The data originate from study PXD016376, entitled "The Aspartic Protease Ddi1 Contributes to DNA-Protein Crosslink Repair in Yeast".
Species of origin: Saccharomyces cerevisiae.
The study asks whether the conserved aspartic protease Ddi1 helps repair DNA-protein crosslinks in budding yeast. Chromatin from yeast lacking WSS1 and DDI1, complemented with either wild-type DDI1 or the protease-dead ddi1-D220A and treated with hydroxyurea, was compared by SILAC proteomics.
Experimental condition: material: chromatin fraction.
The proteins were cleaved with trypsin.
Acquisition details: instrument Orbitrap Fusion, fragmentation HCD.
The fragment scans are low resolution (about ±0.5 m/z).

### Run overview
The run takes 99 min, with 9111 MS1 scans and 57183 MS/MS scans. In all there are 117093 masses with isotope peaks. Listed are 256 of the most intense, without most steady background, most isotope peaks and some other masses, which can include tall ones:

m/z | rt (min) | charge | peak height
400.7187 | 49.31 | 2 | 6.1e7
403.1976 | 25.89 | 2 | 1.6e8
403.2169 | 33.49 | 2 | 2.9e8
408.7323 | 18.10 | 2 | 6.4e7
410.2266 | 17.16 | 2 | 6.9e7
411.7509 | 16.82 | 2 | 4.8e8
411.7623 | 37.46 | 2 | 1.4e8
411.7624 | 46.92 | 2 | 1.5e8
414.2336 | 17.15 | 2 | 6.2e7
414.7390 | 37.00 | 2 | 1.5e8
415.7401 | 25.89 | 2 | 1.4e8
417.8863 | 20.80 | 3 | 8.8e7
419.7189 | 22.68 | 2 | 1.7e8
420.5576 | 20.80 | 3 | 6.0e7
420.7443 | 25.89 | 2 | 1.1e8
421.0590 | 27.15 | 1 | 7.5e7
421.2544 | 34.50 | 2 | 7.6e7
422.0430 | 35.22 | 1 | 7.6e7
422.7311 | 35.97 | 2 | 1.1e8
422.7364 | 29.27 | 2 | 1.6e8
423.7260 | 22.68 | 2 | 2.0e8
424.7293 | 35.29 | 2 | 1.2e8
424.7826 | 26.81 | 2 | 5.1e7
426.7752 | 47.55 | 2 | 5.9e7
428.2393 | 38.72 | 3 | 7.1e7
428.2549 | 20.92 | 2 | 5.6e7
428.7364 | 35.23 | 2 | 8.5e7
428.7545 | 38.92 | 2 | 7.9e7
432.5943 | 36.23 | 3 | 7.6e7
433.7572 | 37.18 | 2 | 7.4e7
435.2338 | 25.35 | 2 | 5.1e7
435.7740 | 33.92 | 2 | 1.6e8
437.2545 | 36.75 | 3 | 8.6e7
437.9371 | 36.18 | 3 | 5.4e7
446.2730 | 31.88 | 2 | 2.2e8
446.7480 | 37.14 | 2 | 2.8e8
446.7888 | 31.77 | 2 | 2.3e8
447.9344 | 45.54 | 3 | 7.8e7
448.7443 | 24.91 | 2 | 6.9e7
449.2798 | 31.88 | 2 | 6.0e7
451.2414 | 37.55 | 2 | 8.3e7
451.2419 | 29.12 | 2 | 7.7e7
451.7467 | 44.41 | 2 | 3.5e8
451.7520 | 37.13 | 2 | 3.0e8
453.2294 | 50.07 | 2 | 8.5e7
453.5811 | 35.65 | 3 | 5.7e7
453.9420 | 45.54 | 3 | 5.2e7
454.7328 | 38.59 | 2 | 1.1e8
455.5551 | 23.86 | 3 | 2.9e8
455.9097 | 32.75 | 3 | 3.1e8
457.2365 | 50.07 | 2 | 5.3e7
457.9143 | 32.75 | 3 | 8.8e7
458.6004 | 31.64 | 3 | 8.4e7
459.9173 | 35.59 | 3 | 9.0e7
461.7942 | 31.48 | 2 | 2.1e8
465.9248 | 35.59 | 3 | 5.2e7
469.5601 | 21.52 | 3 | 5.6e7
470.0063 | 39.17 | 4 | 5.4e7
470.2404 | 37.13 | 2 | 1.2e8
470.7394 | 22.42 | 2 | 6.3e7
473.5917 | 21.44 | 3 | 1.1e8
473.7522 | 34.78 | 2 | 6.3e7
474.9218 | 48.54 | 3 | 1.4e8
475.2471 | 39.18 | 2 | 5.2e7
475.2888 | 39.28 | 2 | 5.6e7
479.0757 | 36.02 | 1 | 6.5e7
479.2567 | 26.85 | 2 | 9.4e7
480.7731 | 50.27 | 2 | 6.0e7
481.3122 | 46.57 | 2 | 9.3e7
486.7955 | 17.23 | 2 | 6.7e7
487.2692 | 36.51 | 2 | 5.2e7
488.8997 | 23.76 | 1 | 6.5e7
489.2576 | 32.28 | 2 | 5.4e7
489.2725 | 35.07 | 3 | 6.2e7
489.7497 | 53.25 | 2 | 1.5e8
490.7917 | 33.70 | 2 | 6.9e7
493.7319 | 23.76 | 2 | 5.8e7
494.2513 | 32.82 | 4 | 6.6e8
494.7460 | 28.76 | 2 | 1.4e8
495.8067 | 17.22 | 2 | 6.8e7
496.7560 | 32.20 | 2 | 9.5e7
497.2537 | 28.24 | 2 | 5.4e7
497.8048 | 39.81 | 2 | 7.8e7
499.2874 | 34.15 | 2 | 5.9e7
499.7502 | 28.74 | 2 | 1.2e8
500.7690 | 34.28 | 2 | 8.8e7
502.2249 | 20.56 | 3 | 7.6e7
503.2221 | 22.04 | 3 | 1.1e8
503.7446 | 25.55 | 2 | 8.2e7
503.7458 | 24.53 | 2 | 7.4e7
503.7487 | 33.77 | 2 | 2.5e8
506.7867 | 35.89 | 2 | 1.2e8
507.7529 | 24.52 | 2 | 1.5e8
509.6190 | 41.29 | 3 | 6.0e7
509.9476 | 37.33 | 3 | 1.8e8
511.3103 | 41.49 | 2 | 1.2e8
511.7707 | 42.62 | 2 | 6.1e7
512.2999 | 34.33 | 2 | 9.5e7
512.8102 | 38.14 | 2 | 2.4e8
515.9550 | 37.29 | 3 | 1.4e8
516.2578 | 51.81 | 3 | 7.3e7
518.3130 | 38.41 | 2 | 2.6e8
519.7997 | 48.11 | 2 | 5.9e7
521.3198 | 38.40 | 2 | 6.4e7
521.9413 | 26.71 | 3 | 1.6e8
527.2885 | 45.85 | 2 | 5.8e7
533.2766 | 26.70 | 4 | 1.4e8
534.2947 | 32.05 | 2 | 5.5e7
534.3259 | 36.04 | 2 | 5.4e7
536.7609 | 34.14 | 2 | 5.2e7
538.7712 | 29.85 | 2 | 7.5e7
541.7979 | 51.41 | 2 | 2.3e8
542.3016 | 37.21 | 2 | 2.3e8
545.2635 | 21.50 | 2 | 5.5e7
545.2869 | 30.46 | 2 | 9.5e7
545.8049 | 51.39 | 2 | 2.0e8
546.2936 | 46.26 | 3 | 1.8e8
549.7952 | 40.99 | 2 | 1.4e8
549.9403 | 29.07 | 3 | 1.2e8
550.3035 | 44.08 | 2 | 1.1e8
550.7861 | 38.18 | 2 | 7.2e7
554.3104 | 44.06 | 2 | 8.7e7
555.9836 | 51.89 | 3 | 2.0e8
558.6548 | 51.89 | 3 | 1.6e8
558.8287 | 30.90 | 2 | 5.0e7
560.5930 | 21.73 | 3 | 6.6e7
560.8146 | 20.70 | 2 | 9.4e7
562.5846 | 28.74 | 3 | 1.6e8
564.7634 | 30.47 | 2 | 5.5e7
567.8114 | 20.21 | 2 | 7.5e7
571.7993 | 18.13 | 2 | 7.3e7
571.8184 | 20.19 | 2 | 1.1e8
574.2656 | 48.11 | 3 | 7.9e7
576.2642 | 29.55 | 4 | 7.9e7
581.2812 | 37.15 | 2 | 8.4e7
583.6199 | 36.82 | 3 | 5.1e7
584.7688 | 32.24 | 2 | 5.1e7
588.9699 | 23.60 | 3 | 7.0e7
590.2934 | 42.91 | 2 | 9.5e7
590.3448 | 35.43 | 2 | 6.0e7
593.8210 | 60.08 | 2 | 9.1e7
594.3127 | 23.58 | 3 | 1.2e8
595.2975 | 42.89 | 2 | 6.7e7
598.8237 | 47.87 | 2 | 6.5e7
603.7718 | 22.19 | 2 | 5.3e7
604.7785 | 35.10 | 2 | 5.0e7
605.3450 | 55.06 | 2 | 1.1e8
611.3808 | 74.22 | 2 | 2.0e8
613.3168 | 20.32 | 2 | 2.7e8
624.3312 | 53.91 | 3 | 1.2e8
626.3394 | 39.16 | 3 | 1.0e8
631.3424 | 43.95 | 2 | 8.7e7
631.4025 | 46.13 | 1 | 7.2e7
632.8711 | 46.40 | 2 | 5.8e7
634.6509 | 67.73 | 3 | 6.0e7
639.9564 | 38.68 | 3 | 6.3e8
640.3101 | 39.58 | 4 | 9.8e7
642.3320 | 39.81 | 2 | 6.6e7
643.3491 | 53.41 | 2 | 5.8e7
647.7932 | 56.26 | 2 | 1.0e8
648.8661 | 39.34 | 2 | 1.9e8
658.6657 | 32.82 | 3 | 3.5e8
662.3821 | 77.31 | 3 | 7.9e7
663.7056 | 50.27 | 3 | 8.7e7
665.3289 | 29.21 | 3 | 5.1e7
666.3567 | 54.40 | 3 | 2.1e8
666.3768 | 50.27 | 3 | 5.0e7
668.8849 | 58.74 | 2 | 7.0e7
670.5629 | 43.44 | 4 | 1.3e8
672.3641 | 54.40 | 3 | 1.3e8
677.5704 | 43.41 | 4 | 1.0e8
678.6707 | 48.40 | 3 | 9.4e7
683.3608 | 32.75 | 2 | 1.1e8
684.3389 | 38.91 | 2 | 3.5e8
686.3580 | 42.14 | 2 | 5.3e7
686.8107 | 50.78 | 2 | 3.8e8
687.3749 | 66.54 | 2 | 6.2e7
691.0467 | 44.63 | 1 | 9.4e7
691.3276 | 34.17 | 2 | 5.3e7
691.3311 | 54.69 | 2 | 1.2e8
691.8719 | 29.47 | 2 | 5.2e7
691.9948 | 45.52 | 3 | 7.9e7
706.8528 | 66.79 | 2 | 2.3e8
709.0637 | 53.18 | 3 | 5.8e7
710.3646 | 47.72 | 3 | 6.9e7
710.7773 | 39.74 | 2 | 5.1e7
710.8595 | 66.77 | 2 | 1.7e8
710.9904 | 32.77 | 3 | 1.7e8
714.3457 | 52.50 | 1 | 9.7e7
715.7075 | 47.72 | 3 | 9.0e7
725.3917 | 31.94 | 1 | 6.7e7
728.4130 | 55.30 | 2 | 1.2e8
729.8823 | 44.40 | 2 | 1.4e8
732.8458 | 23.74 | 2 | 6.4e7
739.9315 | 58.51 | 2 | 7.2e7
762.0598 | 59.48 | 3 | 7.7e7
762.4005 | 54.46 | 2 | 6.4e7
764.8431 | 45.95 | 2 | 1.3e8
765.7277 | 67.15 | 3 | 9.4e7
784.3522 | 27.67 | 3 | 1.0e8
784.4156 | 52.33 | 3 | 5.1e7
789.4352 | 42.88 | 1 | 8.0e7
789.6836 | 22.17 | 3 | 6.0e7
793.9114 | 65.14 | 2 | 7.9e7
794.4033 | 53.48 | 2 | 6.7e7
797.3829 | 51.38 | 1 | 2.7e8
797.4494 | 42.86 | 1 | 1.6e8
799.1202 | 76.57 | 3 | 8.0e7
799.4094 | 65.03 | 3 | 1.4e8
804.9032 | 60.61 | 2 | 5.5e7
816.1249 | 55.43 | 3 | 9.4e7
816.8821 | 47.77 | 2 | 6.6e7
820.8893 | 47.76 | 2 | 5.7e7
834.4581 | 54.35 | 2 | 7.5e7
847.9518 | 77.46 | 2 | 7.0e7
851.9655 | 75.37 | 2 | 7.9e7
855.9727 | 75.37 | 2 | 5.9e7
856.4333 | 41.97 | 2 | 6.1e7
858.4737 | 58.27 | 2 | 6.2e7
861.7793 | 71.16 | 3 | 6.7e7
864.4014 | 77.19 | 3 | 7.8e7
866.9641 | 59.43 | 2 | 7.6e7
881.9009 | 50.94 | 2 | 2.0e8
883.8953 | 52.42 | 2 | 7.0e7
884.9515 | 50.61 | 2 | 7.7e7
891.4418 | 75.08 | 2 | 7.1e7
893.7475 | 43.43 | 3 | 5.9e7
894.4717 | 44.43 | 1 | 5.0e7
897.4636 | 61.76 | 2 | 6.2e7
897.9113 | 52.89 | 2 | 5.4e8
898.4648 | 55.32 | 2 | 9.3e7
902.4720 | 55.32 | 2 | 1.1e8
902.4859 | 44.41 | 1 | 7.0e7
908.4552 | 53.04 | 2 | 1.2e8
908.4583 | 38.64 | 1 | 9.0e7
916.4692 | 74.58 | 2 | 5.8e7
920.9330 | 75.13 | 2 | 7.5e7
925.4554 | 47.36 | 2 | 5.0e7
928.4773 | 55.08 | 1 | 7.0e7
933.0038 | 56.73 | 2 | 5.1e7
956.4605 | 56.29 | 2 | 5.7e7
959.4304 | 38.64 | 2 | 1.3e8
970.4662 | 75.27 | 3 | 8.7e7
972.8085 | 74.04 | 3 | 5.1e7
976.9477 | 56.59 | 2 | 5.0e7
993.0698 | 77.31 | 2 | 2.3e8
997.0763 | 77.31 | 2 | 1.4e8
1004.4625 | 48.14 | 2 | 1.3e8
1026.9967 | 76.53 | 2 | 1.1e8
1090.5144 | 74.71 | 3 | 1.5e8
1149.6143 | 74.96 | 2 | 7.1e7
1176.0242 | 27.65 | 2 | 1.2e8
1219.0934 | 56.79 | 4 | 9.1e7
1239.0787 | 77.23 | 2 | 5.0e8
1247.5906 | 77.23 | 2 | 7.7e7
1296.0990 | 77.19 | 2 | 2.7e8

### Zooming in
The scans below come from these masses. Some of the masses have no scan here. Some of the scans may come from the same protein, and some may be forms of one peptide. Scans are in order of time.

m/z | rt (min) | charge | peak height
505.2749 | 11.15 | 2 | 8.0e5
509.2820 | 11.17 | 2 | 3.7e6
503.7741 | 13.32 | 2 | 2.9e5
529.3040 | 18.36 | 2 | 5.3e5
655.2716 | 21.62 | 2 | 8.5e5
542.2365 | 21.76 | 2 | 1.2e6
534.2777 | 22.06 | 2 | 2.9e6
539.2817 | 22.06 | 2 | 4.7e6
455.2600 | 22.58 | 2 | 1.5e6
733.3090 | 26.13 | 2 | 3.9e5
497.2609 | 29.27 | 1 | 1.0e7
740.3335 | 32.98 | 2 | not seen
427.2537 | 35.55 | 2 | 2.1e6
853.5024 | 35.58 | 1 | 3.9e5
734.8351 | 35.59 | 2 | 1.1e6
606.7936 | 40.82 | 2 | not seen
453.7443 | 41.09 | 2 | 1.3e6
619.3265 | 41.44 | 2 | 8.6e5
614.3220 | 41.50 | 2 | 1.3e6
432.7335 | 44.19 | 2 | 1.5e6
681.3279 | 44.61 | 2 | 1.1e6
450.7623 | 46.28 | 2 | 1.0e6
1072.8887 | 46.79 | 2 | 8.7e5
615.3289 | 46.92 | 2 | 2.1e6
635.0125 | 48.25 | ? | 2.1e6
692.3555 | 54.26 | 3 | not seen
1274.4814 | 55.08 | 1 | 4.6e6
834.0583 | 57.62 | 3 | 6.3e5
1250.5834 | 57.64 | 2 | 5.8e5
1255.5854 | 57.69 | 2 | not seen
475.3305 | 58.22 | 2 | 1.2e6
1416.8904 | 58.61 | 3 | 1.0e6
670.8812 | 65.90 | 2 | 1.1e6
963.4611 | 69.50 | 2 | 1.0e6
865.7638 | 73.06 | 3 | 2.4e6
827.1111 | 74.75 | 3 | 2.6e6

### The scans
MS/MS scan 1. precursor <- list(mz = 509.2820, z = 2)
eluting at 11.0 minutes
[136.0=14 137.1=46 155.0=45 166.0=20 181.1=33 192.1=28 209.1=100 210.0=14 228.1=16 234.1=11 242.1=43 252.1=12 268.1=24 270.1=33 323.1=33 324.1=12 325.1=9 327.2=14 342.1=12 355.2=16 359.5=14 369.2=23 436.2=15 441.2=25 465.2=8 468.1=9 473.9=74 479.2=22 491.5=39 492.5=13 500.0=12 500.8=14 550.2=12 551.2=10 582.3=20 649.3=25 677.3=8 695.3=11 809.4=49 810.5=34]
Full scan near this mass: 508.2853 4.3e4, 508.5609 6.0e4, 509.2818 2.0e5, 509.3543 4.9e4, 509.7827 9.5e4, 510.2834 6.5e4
Peak assignments: 155.0 is y1 +K(+8), 270.1 is y2 +D, 369.2 is y3 +V, 468.1 is y4 +V, 582.3 is y5 +N, 695.3 is y6 +I, 809.4 is y7 +N, 473.9 is y8++ +H, 209.1 is b2 +AH, 323.1 is b3 +N, 436.2 is b4 +I, 550.2 is b5 +N, 649.3 is b6 +V, 137.1 is y1-H2O, 252.1 is y2-H2O, 181.1 is a2
Peptide: AHNINVVDK(+8) 99%
Source protein: Nicotinamidase (PNC1, P53184)

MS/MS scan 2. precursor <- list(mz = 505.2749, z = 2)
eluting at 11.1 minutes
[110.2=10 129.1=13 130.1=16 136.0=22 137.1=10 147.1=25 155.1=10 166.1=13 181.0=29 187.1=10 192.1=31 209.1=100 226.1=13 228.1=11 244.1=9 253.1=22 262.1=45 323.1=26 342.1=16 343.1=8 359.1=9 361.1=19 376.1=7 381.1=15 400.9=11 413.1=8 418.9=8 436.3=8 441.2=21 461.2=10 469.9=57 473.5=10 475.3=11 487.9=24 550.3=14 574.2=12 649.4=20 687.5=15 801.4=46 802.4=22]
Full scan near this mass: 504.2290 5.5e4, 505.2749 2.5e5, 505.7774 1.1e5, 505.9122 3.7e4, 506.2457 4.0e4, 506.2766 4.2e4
Compared with scan 1, this peptide measures about 8.01 Da lighter. Shared peaks include scan 1's b2, b3, b4, b5 and b6. Moved by the same mass: that scan's y1 to 147.1, y2 to 262.1, y3 to 361.1, y5 to 574.2, y6 to 687.5.
Peak assignments: 147.1 is y1 +K, 262.1 is y2 +D, 361.1 is y3 +V, 574.2 is y5 +NV, 687.5 is y6 +I, 801.4 is y7 +N, 469.9 is y8++ +H, 209.1 is b2 +AH, 323.1 is b3 +N, 436.3 is b4 +I, 550.3 is b5 +N, 649.4 is b6 +V, 129.1 is y1-H2O, 130.1 is y1-NH3, 244.1 is y2-H2O, 181.0 is a2, 110.2 is imm H, 802.4 is y7 M+1
Peptide: AHNINVVDK 99%
Source protein: Nicotinamidase (PNC1, P53184)

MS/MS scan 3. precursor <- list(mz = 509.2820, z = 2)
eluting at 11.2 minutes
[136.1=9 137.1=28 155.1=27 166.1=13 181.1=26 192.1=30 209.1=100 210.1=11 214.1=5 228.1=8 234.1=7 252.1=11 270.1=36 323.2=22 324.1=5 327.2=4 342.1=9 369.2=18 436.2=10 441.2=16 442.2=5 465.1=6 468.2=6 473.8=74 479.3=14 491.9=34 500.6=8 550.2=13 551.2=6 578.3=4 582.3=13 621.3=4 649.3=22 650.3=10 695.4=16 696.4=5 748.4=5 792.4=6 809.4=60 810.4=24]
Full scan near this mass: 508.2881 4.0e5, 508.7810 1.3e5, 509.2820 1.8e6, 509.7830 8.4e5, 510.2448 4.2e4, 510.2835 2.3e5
The same precursor as scan 1 and at about the same time. Shared peaks include that scan's y1, y2, y3, y4, y5, y6, y7 and y8++.
Peak assignments: 155.1 is y1 +K(+8), 270.1 is y2 +D, 369.2 is y3 +V, 468.2 is y4 +V, 582.3 is y5 +N, 695.4 is y6 +I, 809.4 is y7 +N, 473.8 is y8++ +H, 209.1 is b2 +AH, 323.2 is b3 +N, 436.2 is b4 +I, 550.2 is b5 +N, 649.3 is b6 +V, 748.4 is b7 +V, 137.1 is y1-H2O, 252.1 is y2-H2O, 792.4 is y7-NH3, 192.1 is b2-NH3, 181.1 is a2, 621.3 is a6, 551.2 is b5 M+1, 650.3 is b6 M+1, 696.4 is y6 M+1, 810.4 is y7 M+1
Peptide: AHNINVVDK(+8) 99%
Source protein: Nicotinamidase (PNC1, P53184)

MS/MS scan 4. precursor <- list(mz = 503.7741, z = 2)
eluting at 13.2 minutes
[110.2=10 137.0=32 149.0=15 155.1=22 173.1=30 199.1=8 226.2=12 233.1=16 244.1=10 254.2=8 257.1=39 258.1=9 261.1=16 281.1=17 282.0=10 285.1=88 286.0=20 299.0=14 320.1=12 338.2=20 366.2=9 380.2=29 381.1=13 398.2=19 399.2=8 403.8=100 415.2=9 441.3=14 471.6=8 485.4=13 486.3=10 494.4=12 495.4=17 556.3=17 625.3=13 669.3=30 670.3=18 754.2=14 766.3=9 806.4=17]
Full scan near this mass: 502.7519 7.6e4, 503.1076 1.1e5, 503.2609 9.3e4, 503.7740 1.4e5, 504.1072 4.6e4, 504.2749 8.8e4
Peak assignments: 155.1 is y1 +K(+8), 226.2 is y2 +A, 441.3 is y4 +SQ, 556.3 is y5 +D, 669.3 is y6 +L, 806.4 is y7 +H, 403.8 is y7++, 338.2 is b3 +SLH, 137.0 is y1-H2O, 320.1 is b3-H2O, 173.1 is a2, 625.3 is a6
Peptide: SLHLDSQAK(+8) 99%
Source protein: 3'(2'),5'-bisphosphate nucleotidase (MET22, P32179)

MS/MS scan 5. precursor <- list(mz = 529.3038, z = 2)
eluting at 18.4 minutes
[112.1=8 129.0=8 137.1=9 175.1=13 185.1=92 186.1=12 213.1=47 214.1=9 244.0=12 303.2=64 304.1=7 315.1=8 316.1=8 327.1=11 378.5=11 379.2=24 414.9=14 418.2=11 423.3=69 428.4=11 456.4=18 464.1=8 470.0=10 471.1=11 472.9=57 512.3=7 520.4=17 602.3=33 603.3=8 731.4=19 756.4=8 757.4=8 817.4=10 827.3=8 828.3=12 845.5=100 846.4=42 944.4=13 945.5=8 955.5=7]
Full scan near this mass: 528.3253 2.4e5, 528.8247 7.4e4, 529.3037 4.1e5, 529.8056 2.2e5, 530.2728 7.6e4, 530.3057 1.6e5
Peak assignments: 175.1 is y1 +R, 303.2 is y2 +K, 418.2 is y3 +D, 602.3 is y5 +AL, 731.4 is y6 +E, 845.5 is y7 +N, 423.3 is y7++, 944.4 is y8 +V, 472.9 is y8++, 213.1 is b2 +IV, 327.1 is b3 +N, 456.4 is b4 +E, 828.3 is y7-NH3, 185.1 is a2, 520.4 is precursor-H2O++, 603.3 is y5 M+1, 846.4 is y7 M+1, 945.5 is y8 M+1
Peptide: IVNEALDKR 99%
Source protein: Valine--tRNA ligase, mitochondrial (VAS1, P07806)

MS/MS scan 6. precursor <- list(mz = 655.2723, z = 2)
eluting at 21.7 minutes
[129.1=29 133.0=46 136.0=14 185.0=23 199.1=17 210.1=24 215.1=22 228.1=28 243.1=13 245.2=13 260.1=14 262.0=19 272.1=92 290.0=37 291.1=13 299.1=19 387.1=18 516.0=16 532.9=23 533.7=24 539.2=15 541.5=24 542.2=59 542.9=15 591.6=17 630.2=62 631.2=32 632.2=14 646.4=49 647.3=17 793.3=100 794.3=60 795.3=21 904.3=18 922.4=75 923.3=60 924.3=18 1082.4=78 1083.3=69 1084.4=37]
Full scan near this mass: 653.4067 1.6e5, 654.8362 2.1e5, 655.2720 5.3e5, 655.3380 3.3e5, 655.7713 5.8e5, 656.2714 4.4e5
Peak assignments: 185.0 is y1 +R(+10), 272.1 is y2 +S, 387.1 is y3 +D, 630.2 is y5 +NE, 793.3 is y6 +Y, 922.4 is y7 +E, 1082.4 is y8 +C(cam), 542.2 is y8++, 129.1 is b2 +AG, 228.1 is b3 +V, 904.3 is y7-H2O, 532.9 is y8-H2O++, 210.1 is b3-H2O, 646.4 is precursor-H2O++, 136.0 is imm Y, 631.2 is y5 M+1
Peptide: AGVC(cam)EYNEDSR(+10) 99%
Source protein: 26S proteasome regulatory subunit RPN13 (RPN13, O13563)

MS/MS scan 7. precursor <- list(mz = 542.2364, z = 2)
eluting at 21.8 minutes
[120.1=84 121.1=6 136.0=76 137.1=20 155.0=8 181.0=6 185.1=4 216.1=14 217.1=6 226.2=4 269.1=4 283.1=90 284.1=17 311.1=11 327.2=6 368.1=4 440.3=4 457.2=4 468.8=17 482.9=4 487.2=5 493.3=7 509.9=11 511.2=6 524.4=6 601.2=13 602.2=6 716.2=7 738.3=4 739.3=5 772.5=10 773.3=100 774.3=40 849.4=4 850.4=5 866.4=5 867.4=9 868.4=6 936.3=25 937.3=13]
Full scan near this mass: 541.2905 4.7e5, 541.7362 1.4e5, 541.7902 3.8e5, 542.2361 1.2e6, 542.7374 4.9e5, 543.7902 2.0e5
Peak assignments: 155.0 is y1 +K(+8), 226.2 is y2 +A, 327.2 is y3 +T, 487.2 is y4 +C(cam), 601.2 is y5 +N, 716.2 is y6 +D, 773.3 is y7 +G, 936.3 is y8 +Y, 468.8 is y8++, 311.1 is b2 +FY, 368.1 is b3 +G, 739.3 is b6-H2O, 283.1 is a2, 136.0 is imm Y, 602.2 is y5 M+1, 774.3 is y7 M+1, 937.3 is y8 M+1
Peptide: FYGDNC(cam)TAK(+8) 99%
Source protein: LAS seventeen-binding protein 3 (LSB3, P43603)

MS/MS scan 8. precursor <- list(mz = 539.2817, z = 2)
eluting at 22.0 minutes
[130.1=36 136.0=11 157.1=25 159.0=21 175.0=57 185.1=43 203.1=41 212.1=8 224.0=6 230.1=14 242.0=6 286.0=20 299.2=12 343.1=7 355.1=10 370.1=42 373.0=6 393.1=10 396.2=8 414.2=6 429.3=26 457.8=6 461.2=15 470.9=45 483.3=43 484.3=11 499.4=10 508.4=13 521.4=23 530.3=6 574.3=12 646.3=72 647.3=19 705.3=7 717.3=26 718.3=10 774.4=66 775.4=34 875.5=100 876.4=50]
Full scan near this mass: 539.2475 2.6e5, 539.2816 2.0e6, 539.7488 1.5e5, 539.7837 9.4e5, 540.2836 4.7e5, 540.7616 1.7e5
Peak assignments: 185.1 is y1 +R(+10), 299.2 is y2 +N, 370.1 is y3 +A, 483.3 is y4 +I, 646.3 is y5 +Y, 717.3 is y6 +A, 774.4 is y7 +G, 875.5 is y8 +T, 203.1 is b2 +TT, 429.3 is y8-H2O++, 286.0 is b3-H2O, 343.1 is b4-H2O, 414.2 is b5-H2O, 175.0 is a2, 530.3 is precursor-H2O++, 136.0 is imm Y, 484.3 is y4 M+1, 647.3 is y5 M+1, 718.3 is y6 M+1, 775.4 is y7 M+1, 876.4 is y8 M+1
Peptide: TTTGAYIANR(+10) 99%
Source protein: Proteasome subunit beta type-1 (PRE3, P38624)

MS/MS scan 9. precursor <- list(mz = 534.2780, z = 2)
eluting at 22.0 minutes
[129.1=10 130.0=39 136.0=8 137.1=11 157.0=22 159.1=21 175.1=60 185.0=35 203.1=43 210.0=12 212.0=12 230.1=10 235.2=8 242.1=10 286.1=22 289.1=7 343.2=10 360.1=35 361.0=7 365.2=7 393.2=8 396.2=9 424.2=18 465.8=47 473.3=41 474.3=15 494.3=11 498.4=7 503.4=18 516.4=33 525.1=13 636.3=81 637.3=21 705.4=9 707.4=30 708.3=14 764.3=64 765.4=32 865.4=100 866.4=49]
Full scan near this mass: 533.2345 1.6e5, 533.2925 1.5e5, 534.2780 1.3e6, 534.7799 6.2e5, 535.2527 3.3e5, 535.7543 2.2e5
Relative to scan 8, the neutral mass is about 10.01 Da lighter. Recurring here: scan 8's b2. Shifted by that mass: scan 8's y2 to 289.1, y3 to 360.1, y4 to 473.3, y5 to 636.3, y6 to 707.4.
Peak assignments: 289.1 is y2 +NR, 360.1 is y3 +A, 473.3 is y4 +I, 636.3 is y5 +Y, 707.4 is y6 +A, 764.3 is y7 +G, 865.4 is y8 +T, 203.1 is b2 +TT, 708.3 is b7, 157.0 is y1-H2O, 424.2 is y8-H2O++, 185.0 is b2-H2O, 286.1 is b3-H2O, 175.1 is y1 or a2, 343.2 is b4-H2O or y3-NH3, 525.1 is precursor-H2O++, 136.0 is imm Y, 474.3 is y4 M+1, 637.3 is y5 M+1, 765.4 is y7 M+1, 866.4 is y8 M+1
Peptide: TTTGAYIANR 99%
Source protein: Proteasome subunit beta type-1 (PRE3, P38624)

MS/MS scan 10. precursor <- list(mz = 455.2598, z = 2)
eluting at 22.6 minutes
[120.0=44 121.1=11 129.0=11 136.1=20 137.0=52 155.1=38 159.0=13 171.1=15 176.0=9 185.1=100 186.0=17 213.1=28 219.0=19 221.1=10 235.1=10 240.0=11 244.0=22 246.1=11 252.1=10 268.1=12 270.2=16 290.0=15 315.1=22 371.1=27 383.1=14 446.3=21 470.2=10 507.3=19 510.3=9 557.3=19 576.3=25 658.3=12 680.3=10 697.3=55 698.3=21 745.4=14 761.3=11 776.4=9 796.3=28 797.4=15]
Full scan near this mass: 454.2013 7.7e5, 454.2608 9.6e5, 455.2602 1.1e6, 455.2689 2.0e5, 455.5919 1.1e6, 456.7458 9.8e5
Relative to scan 5, the neutral mass is about 148.09 Da lighter. Recurring here: that scan's b2. Moved by the same mass: scan 5's y2 to 155.1 (y1 here), y3 to 270.2 (y2 here), y7 to 697.3 (y6 here), y8 to 796.3 (y7 here).
Peak assignments: 155.1 is y1 +K(+8), 270.2 is y2 +D, 383.1 is y3 +L, 697.3 is y6 +NEA, 796.3 is y7 +V, 213.1 is b2 +IV, 137.0 is y1-H2O, 252.1 is y2-H2O, 510.3 is b5-NH3, 185.1 is a2, 446.3 is precursor-H2O++, 698.3 is y6 M+1, 797.4 is y7 M+1
Peptide: IVNEALDK(+8) 99%
Source protein: Valine--tRNA ligase, mitochondrial (VAS1, P07806)

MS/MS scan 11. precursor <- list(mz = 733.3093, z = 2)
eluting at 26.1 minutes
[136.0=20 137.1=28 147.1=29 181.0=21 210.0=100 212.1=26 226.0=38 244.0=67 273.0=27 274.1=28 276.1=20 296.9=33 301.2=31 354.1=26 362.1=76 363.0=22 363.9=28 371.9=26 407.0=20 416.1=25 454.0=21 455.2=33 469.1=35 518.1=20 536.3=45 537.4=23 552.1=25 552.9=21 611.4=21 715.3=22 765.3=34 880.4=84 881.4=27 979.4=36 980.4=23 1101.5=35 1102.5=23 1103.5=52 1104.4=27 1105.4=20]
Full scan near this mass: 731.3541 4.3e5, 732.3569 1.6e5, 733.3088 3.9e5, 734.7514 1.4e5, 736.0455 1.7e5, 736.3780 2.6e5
Peak assignments: 147.1 is y1 +K, 276.1 is y2 +E, 407.0 is y3 +M, 536.3 is y4 +E, 765.3 is y6 +TQ, 880.4 is y7 +D, 979.4 is y8 +V, 244.0 is b2 +EN, 226.0 is b2-H2O, 354.1 is b4-H2O, 469.1 is b5-H2O, 881.4 is y7 M+1, 980.4 is y8 M+1
Peptide: ENAGDVDTQEMEK 99%
Source protein: Fluoride export protein 1 (FEX1, Q08913) (or a close relative)

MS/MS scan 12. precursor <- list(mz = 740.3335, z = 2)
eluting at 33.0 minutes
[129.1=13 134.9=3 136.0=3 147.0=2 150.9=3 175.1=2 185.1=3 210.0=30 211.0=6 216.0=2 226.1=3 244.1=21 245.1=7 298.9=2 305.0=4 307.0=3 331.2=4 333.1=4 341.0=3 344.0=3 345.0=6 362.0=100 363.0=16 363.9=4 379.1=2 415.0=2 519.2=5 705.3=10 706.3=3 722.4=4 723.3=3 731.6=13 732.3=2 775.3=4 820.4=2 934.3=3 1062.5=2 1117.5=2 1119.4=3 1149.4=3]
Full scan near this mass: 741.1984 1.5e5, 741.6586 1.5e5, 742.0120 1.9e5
Peak assignments: 175.1 is y1 +R, 333.1 is y3 +TG, 519.2 is y4 +W, 705.3 is y5 +W, 820.4 is y6 +D, 934.3 is y7 +N, 1062.5 is y8 +Q, 1149.4 is y9 +S, 216.0 is b2 +KS, 331.2 is b3 +D, 775.3 is b7, 1119.4 is a9, 731.6 is precursor-H2O++, 706.3 is y5 M+1
Peptide: KSDSQNDWWTGR 90%
Source protein: LAS seventeen-binding protein 3 (LSB3, P43603) (or a close relative)

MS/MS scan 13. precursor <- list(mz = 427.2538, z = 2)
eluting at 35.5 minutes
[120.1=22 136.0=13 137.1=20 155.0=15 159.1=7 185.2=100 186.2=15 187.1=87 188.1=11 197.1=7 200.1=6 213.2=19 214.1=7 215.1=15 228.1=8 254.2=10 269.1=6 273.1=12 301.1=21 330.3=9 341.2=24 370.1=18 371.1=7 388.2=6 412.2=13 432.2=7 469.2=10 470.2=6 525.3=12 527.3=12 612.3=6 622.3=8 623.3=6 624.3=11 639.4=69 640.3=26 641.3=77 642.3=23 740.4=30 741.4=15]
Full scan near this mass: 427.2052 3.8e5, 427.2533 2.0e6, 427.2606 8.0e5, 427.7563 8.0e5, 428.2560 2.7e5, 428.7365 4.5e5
Peak assignments: 155.0 is y1 +K(+8), 254.2 is y2 +V, 341.2 is y3 +S, 527.3 is y4 +W, 641.3 is y5 +N, 740.4 is y6 +V, 213.2 is b2 +LV, 137.1 is y1-H2O, 185.2 is a2, 159.1 is imm W, 642.3 is y5 M+1, 741.4 is y6 M+1
Peptide: LVNWSVK(+8) 99%
Source protein: Valine--tRNA ligase, mitochondrial (VAS1, P07806)

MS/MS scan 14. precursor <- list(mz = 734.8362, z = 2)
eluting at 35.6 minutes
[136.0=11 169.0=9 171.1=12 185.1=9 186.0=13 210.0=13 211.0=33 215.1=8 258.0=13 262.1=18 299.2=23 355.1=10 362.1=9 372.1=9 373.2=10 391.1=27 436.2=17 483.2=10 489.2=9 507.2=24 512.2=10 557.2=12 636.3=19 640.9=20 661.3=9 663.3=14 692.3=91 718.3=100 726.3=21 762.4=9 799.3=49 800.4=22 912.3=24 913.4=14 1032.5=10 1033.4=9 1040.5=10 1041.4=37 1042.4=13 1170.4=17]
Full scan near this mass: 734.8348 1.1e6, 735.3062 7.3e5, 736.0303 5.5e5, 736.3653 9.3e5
Peak assignments: 436.2 is y3 +C(cam)EK, 507.2 is y4 +A, 636.3 is y5 +E, 799.3 is y6 +Y, 912.3 is y7 +L, 1041.4 is y8 +E, 1170.4 is y9 +E, 171.1 is b2 +IG, 299.2 is b3 +Q, 557.2 is b5 +EE, 489.2 is y4-H2O, 391.1 is y6-H2O++, 640.9 is y10-H2O++, 136.0 is imm Y, 800.4 is y6 M+1, 913.4 is y7 M+1, 1042.4 is y8 M+1
Peptide: IGQEELYEAC(cam)EK 99%
Source protein: SAGA complex subunit SPT7 (SPT7, P35177)

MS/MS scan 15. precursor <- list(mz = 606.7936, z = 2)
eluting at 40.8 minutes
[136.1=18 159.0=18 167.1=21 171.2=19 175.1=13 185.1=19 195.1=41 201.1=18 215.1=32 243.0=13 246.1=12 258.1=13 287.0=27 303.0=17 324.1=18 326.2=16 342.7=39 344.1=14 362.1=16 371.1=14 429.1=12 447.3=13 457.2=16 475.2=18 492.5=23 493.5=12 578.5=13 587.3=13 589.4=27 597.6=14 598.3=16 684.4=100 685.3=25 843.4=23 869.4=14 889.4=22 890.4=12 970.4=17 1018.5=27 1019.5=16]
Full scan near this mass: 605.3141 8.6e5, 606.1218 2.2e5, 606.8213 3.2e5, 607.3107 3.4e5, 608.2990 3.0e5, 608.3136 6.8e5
Peak assignments: 175.1 is y1 +R, 598.3 is y4 +YIF, 889.4 is y7 +SFG, 1018.5 is y8 +E, 578.5 is y9++ +H, 195.1 is b2 +GH, 324.1 is b3 +E, 167.1 is a2, 587.3 is a6, 136.1 is imm Y, 890.4 is y7 M+1, 1019.5 is y8 M+1
Peptide: GHESFGYIFR 99%
Source protein: 3'(2'),5'-bisphosphate nucleotidase (MET22, P32179)

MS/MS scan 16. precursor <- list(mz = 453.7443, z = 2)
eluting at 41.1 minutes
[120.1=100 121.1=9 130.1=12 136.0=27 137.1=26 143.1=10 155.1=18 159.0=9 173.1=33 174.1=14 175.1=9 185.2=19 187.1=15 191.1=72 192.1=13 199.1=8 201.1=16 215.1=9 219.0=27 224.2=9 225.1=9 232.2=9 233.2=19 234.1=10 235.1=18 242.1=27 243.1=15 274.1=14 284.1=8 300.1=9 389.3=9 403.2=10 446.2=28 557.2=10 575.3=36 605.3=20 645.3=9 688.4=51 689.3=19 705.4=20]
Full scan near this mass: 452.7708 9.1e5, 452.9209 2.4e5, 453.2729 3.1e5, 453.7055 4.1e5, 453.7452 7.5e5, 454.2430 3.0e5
Peak assignments: 155.1 is y1 +K(+8), 242.1 is y2 +S, 389.3 is y3 +F, 446.2 is y4 +G, 575.3 is y5 +E, 688.4 is y6 +I, 219.0 is b2 +AF, 224.2 is y2-H2O, 225.1 is y2-NH3, 201.1 is b2-H2O, 191.1 is a2, 120.1 is imm F, 689.3 is y6 M+1
Peptide: AFIEGFSK(+8) 99%
Source protein: Ubiquitin fusion degradation protein 4 (UFD4, P33202)

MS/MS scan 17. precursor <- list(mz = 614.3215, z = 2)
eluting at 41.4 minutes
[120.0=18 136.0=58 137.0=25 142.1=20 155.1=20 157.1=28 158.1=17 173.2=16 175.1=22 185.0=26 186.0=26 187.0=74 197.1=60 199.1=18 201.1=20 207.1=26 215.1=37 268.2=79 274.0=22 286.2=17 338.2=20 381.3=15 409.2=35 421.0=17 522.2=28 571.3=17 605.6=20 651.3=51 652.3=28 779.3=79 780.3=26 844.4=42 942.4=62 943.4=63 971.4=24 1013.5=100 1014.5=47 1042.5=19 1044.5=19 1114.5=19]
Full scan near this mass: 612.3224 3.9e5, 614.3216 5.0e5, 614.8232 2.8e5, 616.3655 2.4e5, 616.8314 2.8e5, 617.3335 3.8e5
Peak assignments: 175.1 is y1 +R, 338.2 is y2 +Y, 409.2 is y3 +A, 522.2 is y4 +L, 651.3 is y5 +E, 779.3 is y6 +Q, 942.4 is y7 +Y, 1013.5 is y8 +A, 1114.5 is y9 +T, 215.1 is b2 +LT, 286.2 is b3 +A, 157.1 is y1-H2O, 381.3 is y6-H2O++, 197.1 is b2-H2O, 268.2 is b3-H2O, 187.0 is a2, 605.6 is precursor-H2O++, 136.0 is imm Y, 652.3 is y5 M+1, 780.3 is y6 M+1, 1014.5 is y8 M+1
Peptide: LTAYQELAYR 99%
Source protein: Nucleoporin NDC1 (NDC1, P32500)

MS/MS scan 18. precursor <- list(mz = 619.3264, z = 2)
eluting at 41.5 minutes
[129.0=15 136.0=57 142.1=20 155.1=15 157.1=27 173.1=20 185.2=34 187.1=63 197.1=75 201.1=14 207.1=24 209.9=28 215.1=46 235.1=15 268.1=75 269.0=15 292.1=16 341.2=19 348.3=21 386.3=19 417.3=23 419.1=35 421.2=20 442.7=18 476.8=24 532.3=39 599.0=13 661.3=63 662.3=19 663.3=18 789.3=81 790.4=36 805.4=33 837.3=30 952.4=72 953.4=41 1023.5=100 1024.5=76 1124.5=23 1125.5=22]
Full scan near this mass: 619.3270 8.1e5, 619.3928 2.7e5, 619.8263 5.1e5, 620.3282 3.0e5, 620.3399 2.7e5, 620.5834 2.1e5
Against scan 17, the neutral mass is about 10.01 Da heavier. Shared peaks include that scan's b2. Shifted by that mass: that scan's y1 to 185.2, y2 to 348.3, y3 to 419.1, y4 to 532.3, y5 to 661.3.
Peak assignments: 185.2 is y1 +R(+10), 348.3 is y2 +Y, 419.1 is y3 +A, 532.3 is y4 +L, 661.3 is y5 +E, 789.3 is y6 +Q, 952.4 is y7 +Y, 476.8 is y7++, 1023.5 is y8 +A, 1124.5 is y9 +T, 215.1 is b2 +LT, 386.3 is y6-H2O++, 197.1 is b2-H2O, 268.1 is b3-H2O, 187.1 is a2, 421.2 is a4, 136.0 is imm Y, 662.3 is y5 M+1, 790.4 is y6 M+1, 953.4 is y7 M+1, 1024.5 is y8 M+1
Peptide: LTAYQELAYR(+10) 99%
Source protein: Nucleoporin NDC1 (NDC1, P32500)

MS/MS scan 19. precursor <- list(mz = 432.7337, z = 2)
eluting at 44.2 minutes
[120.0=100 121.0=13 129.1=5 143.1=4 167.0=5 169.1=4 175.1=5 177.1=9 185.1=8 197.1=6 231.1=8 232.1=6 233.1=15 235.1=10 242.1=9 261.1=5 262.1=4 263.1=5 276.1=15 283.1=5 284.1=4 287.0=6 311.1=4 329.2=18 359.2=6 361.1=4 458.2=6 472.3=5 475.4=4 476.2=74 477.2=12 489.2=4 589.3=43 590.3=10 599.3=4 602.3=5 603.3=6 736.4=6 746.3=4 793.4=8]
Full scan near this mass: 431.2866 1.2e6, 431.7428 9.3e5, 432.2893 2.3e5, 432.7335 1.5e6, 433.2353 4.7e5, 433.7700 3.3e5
Peak assignments: 185.1 is y1 +R(+10), 242.1 is y2 +G, 329.2 is y3 +S, 476.2 is y4 +F, 589.3 is y5 +L, 736.4 is y6 +F, 793.4 is y7 +G, 129.1 is b2 +AG, 276.1 is b3 +F, 167.0 is y1-H2O, 311.1 is y3-H2O, 458.2 is y4-H2O, 120.0 is imm F, 477.2 is y4 M+1, 590.3 is y5 M+1
Peptide: AGFLFSGR(+10) 99%
Source protein: LAS seventeen-binding protein 3 (LSB3, P43603) (or a close relative)

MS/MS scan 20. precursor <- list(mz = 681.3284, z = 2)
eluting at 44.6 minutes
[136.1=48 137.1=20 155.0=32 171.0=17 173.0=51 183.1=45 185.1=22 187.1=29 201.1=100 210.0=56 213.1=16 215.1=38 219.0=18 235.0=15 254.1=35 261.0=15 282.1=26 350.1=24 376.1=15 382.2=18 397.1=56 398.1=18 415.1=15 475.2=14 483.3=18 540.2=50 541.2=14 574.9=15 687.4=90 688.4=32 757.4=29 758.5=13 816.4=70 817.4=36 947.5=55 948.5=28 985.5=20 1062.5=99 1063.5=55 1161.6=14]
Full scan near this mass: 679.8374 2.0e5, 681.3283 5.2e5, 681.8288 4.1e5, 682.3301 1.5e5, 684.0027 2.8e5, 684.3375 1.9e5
Peak assignments: 155.0 is y1 +K(+8), 254.1 is y2 +V, 382.2 is y4 +GA, 483.3 is y5 +T, 540.2 is y6 +G, 687.4 is y7 +F, 816.4 is y8 +E, 947.5 is y9 +M, 1062.5 is y10 +D, 1161.6 is y11 +V, 201.1 is b2 +EA, 415.1 is b4 +VD, 183.1 is b2-H2O, 282.1 is b3-H2O, 397.1 is b4-H2O, 173.0 is a2, 398.1 is b4-H2O M+1, 541.2 is y6 M+1, 688.4 is y7 M+1, 817.4 is y8 M+1, 948.5 is y9 M+1, 1063.5 is y10 M+1
Peptide: EAVDMEFGTGAVK(+8) 99%
Source protein: Valine--tRNA ligase, mitochondrial (VAS1, P07806)

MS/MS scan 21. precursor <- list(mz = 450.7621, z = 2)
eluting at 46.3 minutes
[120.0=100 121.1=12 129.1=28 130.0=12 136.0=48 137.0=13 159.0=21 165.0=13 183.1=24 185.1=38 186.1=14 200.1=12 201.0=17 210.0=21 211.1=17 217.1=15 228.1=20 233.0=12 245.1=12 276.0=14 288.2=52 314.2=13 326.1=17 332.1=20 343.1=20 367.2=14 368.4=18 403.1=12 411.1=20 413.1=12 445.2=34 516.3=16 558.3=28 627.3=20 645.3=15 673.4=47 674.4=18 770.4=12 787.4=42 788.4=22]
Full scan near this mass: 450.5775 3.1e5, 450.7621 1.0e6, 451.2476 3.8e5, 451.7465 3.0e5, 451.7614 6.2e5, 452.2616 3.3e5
Peak assignments: 185.1 is y1 +R(+10), 332.1 is y2 +F, 445.2 is y3 +I, 558.3 is y4 +L, 673.4 is y5 +D, 787.4 is y6 +N, 228.1 is b2 +LN, 343.1 is b3 +D, 314.2 is y2-H2O, 770.4 is y6-NH3, 326.1 is b3-NH3, 200.1 is a2, 120.0 is imm F, 674.4 is y5 M+1, 788.4 is y6 M+1
Peptide: LNDLIFR(+10) 99%
Source protein: Nucleoporin NUP133 (NUP133, P36161)

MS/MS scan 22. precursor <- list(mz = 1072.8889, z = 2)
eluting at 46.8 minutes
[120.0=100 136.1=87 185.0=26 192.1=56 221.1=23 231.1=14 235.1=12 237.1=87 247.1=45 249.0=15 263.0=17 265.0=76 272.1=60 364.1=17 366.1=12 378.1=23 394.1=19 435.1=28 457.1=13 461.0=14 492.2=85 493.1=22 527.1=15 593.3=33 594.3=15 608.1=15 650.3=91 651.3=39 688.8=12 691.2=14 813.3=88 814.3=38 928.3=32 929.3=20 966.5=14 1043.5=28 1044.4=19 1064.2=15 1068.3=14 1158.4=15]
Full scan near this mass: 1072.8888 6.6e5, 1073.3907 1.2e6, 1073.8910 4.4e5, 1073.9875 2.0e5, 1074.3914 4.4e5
Peak assignments: 185.0 is y1 +R(+10), 272.1 is y2 +S, 435.1 is y3 +Y, 492.2 is y4 +G, 593.3 is y5 +T, 650.3 is y6 +G, 813.3 is y7 +Y, 928.3 is y8 +D, 1043.5 is y9 +D, 1158.4 is y10 +D, 265.0 is b2 +YT, 527.1 is b4 +FD, 247.1 is b2-H2O, 394.1 is b3-H2O, 237.1 is a2, 120.0 is imm F, 493.1 is y4 M+1, 594.3 is y5 M+1, 651.3 is y6 M+1, 814.3 is y7 M+1, 929.3 is y8 M+1, 1044.4 is y9 M+1
Peptide: YTFDDDDDDDDYGTGYSR(+10) 99%
Source protein: LAS seventeen-binding protein 3 (LSB3, P43603)

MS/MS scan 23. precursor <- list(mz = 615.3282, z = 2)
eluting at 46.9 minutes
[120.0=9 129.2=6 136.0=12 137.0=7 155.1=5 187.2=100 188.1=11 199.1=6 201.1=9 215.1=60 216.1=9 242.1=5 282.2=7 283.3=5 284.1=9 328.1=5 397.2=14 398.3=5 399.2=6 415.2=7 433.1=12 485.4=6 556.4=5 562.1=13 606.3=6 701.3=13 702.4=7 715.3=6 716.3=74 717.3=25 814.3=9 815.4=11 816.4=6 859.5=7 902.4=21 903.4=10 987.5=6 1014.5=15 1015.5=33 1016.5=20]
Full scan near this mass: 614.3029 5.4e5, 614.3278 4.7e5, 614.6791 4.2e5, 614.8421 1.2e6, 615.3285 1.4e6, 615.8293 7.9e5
Peak assignments: 155.1 is y1 +K(+8), 284.1 is y2 +E, 399.2 is y3 +D, 562.1 is y4 +Y, 716.3 is y6 +PG, 815.4 is y7 +V, 902.4 is y8 +S, 1015.5 is y9 +L, 215.1 is b2 +TL, 328.1 is b3 +L, 415.2 is b4 +S, 397.2 is b4-H2O, 187.2 is a2, 606.3 is precursor-H2O++, 136.0 is imm Y, 398.3 is b4-H2O M+1, 717.3 is y6 M+1, 816.4 is y7 M+1, 903.4 is y8 M+1, 1016.5 is y9 M+1
Peptide: TLLSVPGYDEK(+8) 99%
Source protein: Valine--tRNA ligase, mitochondrial (VAS1, P07806)

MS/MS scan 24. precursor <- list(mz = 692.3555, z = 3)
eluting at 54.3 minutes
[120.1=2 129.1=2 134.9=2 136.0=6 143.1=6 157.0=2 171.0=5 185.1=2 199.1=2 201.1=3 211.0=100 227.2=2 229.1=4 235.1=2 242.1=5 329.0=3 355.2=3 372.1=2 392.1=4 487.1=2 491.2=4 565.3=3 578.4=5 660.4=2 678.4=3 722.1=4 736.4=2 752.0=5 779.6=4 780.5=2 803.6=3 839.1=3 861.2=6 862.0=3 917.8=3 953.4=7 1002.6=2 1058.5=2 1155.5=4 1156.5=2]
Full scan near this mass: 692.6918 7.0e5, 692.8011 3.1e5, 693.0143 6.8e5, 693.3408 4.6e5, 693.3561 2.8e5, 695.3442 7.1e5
Peak assignments: 565.3 is y4, 678.4 is y5 +L, 779.6 is y14++, 953.4 is y17++ +ALY, 171.0 is b2 +AV, 242.1 is b3 +A, 355.2 is b4 +L, 660.4 is y5-H2O, 143.1 is a2, 120.1 is imm F, 136.0 is imm Y
Peptide: AVALYSFAGEESGDLPFR(+10)K(+8) 99%
Source protein: LAS seventeen-binding protein 3 (LSB3, P43603)

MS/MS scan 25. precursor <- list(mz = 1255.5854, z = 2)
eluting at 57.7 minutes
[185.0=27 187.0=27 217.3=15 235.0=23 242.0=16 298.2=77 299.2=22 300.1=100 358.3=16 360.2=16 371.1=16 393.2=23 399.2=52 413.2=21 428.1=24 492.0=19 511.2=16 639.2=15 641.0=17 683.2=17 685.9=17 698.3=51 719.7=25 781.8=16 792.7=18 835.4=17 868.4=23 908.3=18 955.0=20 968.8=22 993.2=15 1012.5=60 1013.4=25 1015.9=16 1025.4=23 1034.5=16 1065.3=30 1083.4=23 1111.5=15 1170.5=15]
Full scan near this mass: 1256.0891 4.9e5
Peak assignments: 185.0 is y1 +R(+10), 298.2 is y2 +I, 413.2 is y3 +D, 698.3 is y6 +GVE, 868.4 is y8 +GL, 1012.5 is y10 +GS, 1170.5 is y12 +SA, 187.0 is b2 +DA, 300.1 is b3 +L, 399.2 is b4 +V, 1025.4 is b9, 1065.3 is b10-NH3, 371.1 is a4, 1013.4 is y10 M+1
Peptide: DALVYNDYAGSGNSAGSGLGVEDIR(+10) 99%
Source protein: SAGA complex/transcription factor TFIID complex subunit TAF9 (TAF9, Q05027)

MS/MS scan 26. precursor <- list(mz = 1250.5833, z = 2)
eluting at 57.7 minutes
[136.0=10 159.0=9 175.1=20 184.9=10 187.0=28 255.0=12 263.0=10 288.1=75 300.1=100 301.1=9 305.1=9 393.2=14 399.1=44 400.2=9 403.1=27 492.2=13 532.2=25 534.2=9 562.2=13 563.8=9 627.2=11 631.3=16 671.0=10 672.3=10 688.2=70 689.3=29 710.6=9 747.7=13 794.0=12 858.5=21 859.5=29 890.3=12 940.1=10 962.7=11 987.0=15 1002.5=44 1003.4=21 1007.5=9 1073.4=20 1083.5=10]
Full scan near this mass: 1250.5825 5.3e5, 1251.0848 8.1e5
Relative to scan 25, this peptide measures about 10.00 Da lighter. Shared peaks include scan 25's b2, b3 and b4. Shifted by that mass: that scan's y1 to 175.1, y2 to 288.1, y3 to 403.1, y6 to 688.2, y8 to 858.5.
Peak assignments: 175.1 is y1 +R, 288.1 is y2 +I, 403.1 is y3 +D, 532.2 is y4 +E, 631.3 is y5 +V, 688.2 is y6 +G, 858.5 is y8 +GL, 1002.5 is y10 +GS, 1073.4 is y11 +A, 187.0 is b2 +DA, 300.1 is b3 +L, 399.1 is b4 +V, 562.2 is b5 +Y, 1007.5 is b9-H2O, 159.0 is a2, 534.2 is a5, 136.0 is imm Y, 400.2 is b4 M+1, 689.3 is y6 M+1, 1003.4 is y10 M+1
Peptide: DALVYNDYAGSGNSAGSGLGVEDIR 99%
Source protein: SAGA complex/transcription factor TFIID complex subunit TAF9 (TAF9, Q05027)

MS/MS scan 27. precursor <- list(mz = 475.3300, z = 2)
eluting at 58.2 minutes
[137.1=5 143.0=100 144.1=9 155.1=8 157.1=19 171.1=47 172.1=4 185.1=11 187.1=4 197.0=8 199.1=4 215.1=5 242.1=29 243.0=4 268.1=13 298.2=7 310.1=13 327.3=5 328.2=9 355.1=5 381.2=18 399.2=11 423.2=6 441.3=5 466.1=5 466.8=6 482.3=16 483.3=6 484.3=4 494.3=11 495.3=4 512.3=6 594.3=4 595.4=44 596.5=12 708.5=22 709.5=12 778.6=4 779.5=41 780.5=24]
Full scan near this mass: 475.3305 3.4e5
Peak assignments: 155.1 is y1 +K(+8), 268.1 is y2 +L, 381.2 is y3 +I, 482.3 is y4 +T, 595.4 is y5 +I, 298.2 is y5++, 708.5 is y6 +I, 779.5 is y7 +A, 171.1 is b2 +GL, 242.1 is b3 +A, 355.1 is b4 +I, 137.1 is y1-H2O, 143.0 is a2, 327.3 is a4, 483.3 is y4 M+1, 596.5 is y5 M+1, 709.5 is y6 M+1, 780.5 is y7 M+1
Peptide: GLAIITILK(+8) 99%
Source protein: LAS seventeen-binding protein 3 (LSB3, P43603)

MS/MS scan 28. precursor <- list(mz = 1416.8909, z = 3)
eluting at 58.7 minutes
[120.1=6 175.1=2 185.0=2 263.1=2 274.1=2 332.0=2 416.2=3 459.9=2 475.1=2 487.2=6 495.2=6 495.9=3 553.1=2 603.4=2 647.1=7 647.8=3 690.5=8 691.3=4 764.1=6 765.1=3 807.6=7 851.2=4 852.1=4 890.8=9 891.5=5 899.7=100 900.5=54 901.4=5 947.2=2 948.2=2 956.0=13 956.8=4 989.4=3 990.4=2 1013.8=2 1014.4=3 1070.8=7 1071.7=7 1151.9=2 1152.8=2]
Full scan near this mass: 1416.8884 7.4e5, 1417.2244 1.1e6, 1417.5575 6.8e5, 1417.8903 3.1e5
Peak assignments: 175.1 is y1 +R, 487.2 is y4 +PNT, 416.2 is y7++ +STR, 459.9 is y8++ +S, 989.4 is y9 +A, 495.2 is y9++, 603.4 is y11++ +TD, 647.1 is y12++ +S, 690.5 is y13++ +S, 764.1 is y14++ +F, 807.6 is y15++ +S, 956.0 is y18++ +IPS, 1013.8 is y19++ +D, 1070.8 is y20++ +N, 890.8 is y17-H2O++, 899.7 is y24+++ or y17++, 120.1 is imm F, 990.4 is y9 M+1
Peptide: GSFDDDEDDYYDDDDYYNDIPSSFSSTDASSTRPNTR with an M+1 precursor 90%
Source protein: LAS seventeen-binding protein 3 (LSB3, P43603)

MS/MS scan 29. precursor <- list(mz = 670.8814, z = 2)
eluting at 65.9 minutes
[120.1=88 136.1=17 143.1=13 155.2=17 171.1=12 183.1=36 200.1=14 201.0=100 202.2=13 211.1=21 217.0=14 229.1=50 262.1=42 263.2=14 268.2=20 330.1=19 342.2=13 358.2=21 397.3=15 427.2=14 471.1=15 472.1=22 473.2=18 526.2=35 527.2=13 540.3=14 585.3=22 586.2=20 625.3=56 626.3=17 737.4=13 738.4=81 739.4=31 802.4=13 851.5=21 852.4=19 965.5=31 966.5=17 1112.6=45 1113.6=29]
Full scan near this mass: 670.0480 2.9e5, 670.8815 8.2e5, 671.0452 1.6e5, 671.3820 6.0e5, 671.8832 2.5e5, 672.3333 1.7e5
Peak assignments: 155.2 is y1 +K(+8), 268.2 is y2 +L, 397.3 is y3 +E, 526.2 is y4 +E, 625.3 is y5 +V, 738.4 is y6 +L, 851.5 is y7 +I, 965.5 is y8 +N, 1112.6 is y9 +F, 229.1 is b2 +EV, 211.1 is b2-H2O, 358.2 is b3-H2O, 472.1 is b4-H2O, 585.3 is b5-H2O, 201.0 is a2, 120.1 is imm F, 527.2 is y4 M+1, 626.3 is y5 M+1, 739.4 is y6 M+1, 966.5 is y8 M+1, 1113.6 is y9 M+1
Peptide: EVFNILVEELK(+8) 99%
Source protein: Nucleoporin NUP133 (NUP133, P36161)

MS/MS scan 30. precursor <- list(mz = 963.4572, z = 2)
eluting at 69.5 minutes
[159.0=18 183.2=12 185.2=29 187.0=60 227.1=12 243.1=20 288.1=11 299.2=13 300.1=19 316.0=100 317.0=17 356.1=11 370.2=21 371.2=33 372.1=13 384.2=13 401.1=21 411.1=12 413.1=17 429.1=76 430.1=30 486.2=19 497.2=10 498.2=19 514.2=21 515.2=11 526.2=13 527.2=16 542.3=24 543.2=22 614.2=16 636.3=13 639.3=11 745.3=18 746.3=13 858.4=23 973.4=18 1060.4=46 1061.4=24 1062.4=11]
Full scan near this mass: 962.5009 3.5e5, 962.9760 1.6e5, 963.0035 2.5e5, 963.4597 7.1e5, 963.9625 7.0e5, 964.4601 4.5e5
Peak assignments: 185.2 is y1 +R(+10), 300.1 is y2 +D, 371.2 is y3 +A, 486.2 is y4 +D, 614.2 is y5 +Q, 745.3 is y6 +M, 858.4 is y7 +L, 973.4 is y8 +D, 1060.4 is y9 +S, 187.0 is b2 +GE, 316.0 is b3 +E, 429.1 is b4 +L, 542.3 is b5 +I, 411.1 is b4-H2O, 639.3 is b6-NH3, 159.0 is a2, 288.1 is a3, 514.2 is a5, 430.1 is b4 M+1, 1061.4 is y9 M+1
Peptide: GEELINPISDLMQDADR(+10) 99%
Source protein: Nicotinamidase (PNC1, P53184)

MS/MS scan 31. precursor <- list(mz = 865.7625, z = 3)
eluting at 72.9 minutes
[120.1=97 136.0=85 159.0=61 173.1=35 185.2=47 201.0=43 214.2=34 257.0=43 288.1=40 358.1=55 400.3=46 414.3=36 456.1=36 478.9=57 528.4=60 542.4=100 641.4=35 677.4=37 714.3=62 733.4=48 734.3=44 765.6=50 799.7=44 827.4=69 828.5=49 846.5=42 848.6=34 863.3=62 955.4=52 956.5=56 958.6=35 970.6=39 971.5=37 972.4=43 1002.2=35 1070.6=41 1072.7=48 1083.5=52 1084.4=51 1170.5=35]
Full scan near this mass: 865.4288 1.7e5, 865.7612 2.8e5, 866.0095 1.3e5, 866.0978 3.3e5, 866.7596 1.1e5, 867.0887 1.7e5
Peak assignments: 677.4 is y6, 863.3 is y8 +AD, 1170.5 is y11 +GSY, 358.1 is b3 +YGH, 714.3 is b6 +VAW, 827.4 is b7 +I, 414.3 is b7++, 955.4 is b8 +Q, 1083.5 is b9 +Q, 542.4 is b9++, 136.0 is imm Y, 159.0 is imm W
Peptide: YGHVAWIQQILDGSYADAMNTLK with an M+1 precursor 90%
Source protein: Nucleoporin NUP133 (NUP133, P36161)

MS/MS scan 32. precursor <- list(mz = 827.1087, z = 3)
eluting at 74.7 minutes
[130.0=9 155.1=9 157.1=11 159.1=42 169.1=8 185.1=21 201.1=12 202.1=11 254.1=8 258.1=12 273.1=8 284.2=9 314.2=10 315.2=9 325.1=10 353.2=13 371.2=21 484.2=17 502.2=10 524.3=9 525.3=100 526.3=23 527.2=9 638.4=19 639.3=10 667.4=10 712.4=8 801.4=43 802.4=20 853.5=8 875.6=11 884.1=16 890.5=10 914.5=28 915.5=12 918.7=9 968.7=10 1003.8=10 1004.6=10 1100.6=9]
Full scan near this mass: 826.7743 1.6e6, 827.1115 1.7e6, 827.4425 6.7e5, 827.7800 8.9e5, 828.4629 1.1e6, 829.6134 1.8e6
Peak assignments: none
Peptide: unknown

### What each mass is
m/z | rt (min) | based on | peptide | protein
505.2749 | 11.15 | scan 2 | AHNINVVDK | PNC1
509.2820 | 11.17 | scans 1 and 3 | AHNINVVDK(+8) | PNC1
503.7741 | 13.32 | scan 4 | SLHLDSQAK(+8) | MET22
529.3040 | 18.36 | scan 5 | IVNEALDKR | VAS1
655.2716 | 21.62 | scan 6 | AGVC(cam)EYNEDSR(+10) | RPN13
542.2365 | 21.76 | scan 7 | FYGDNC(cam)TAK(+8) | LSB3
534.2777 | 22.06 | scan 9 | TTTGAYIANR | PRE3
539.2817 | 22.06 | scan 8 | TTTGAYIANR(+10) | PRE3
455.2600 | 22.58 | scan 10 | IVNEALDK(+8) | VAS1
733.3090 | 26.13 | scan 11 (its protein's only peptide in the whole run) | ENAGDVDTQEMEK | FEX1 (or a close relative) (rests on one peptide)
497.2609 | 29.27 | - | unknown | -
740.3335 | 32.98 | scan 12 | KSDSQNDWWTGR | LSB3 (or a close relative)
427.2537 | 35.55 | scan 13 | LVNWSVK(+8) | VAS1
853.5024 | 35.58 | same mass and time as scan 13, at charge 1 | LVNWSVK(+8) | VAS1
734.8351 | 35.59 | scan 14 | IGQEELYEAC(cam)EK | SPT7
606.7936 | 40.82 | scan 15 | GHESFGYIFR | MET22
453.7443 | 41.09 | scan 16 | AFIEGFSK(+8) | UFD4
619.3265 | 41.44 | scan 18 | LTAYQELAYR(+10) | NDC1
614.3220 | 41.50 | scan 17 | LTAYQELAYR | NDC1
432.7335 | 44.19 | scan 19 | AGFLFSGR(+10) | LSB3 (or a close relative)
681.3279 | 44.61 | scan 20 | EAVDMEFGTGAVK(+8) | VAS1
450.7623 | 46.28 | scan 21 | LNDLIFR(+10) | NUP133
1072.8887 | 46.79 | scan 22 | YTFDDDDDDDDYGTGYSR(+10) | LSB3
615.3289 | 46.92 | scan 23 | TLLSVPGYDEK(+8) | VAS1
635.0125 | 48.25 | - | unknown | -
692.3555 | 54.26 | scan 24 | AVALYSFAGEESGDLPFR(+10)K(+8) | LSB3
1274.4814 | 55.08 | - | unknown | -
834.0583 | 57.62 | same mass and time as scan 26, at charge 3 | DALVYNDYAGSGNSAGSGLGVEDIR | TAF9
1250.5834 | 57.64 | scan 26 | DALVYNDYAGSGNSAGSGLGVEDIR | TAF9
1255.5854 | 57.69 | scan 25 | DALVYNDYAGSGNSAGSGLGVEDIR(+10) | TAF9
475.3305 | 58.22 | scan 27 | GLAIITILK(+8) | LSB3
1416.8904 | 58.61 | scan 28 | GSFDDDEDDYYDDDDYYNDIPSSFSSTDASSTRPNTR with an M+1 precursor | LSB3
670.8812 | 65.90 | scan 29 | EVFNILVEELK(+8) | NUP133
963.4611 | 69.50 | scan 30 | GEELINPISDLMQDADR(+10) | PNC1
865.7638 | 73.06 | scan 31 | YGHVAWIQQILDGSYADAMNTLK with an M+1 precursor | NUP133
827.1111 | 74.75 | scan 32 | unknown | -

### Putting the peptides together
- Scans 1, 2, 3 and 30: 2 peptides of Nicotinamidase (PNC1, P53184). These scans cover residues 25-41 and 208-216 of its 216 residues.
- Scans 4 and 15: 2 peptides of 3'(2'),5'-bisphosphate nucleotidase (MET22, P32179). These scans cover residues 190-199 and 259-267 of its 357 residues.
- Scans 5, 10, 13, 20 and 23: 5 peptides of Valine--tRNA ligase, mitochondrial (VAS1, P07806). These scans cover residues 320-326, 345-355, 424-436 and 838-846 of its 1104 residues.
- Scans 7, 12, 19, 22, 24, 27 and 28: 7 peptides of LAS seventeen-binding protein 3 (LSB3, P43603). These scans cover residues 48-64, 183-191, 226-262, 274-291, 405-423 and 432-443 of its 459 residues. 2 of the peptides could also come from a close relative.
- Scans 21, 29 and 31: 3 peptides of Nucleoporin NUP133 (NUP133, P36161). These scans cover residues 857-863, 882-904 and 982-992 of its 1157 residues.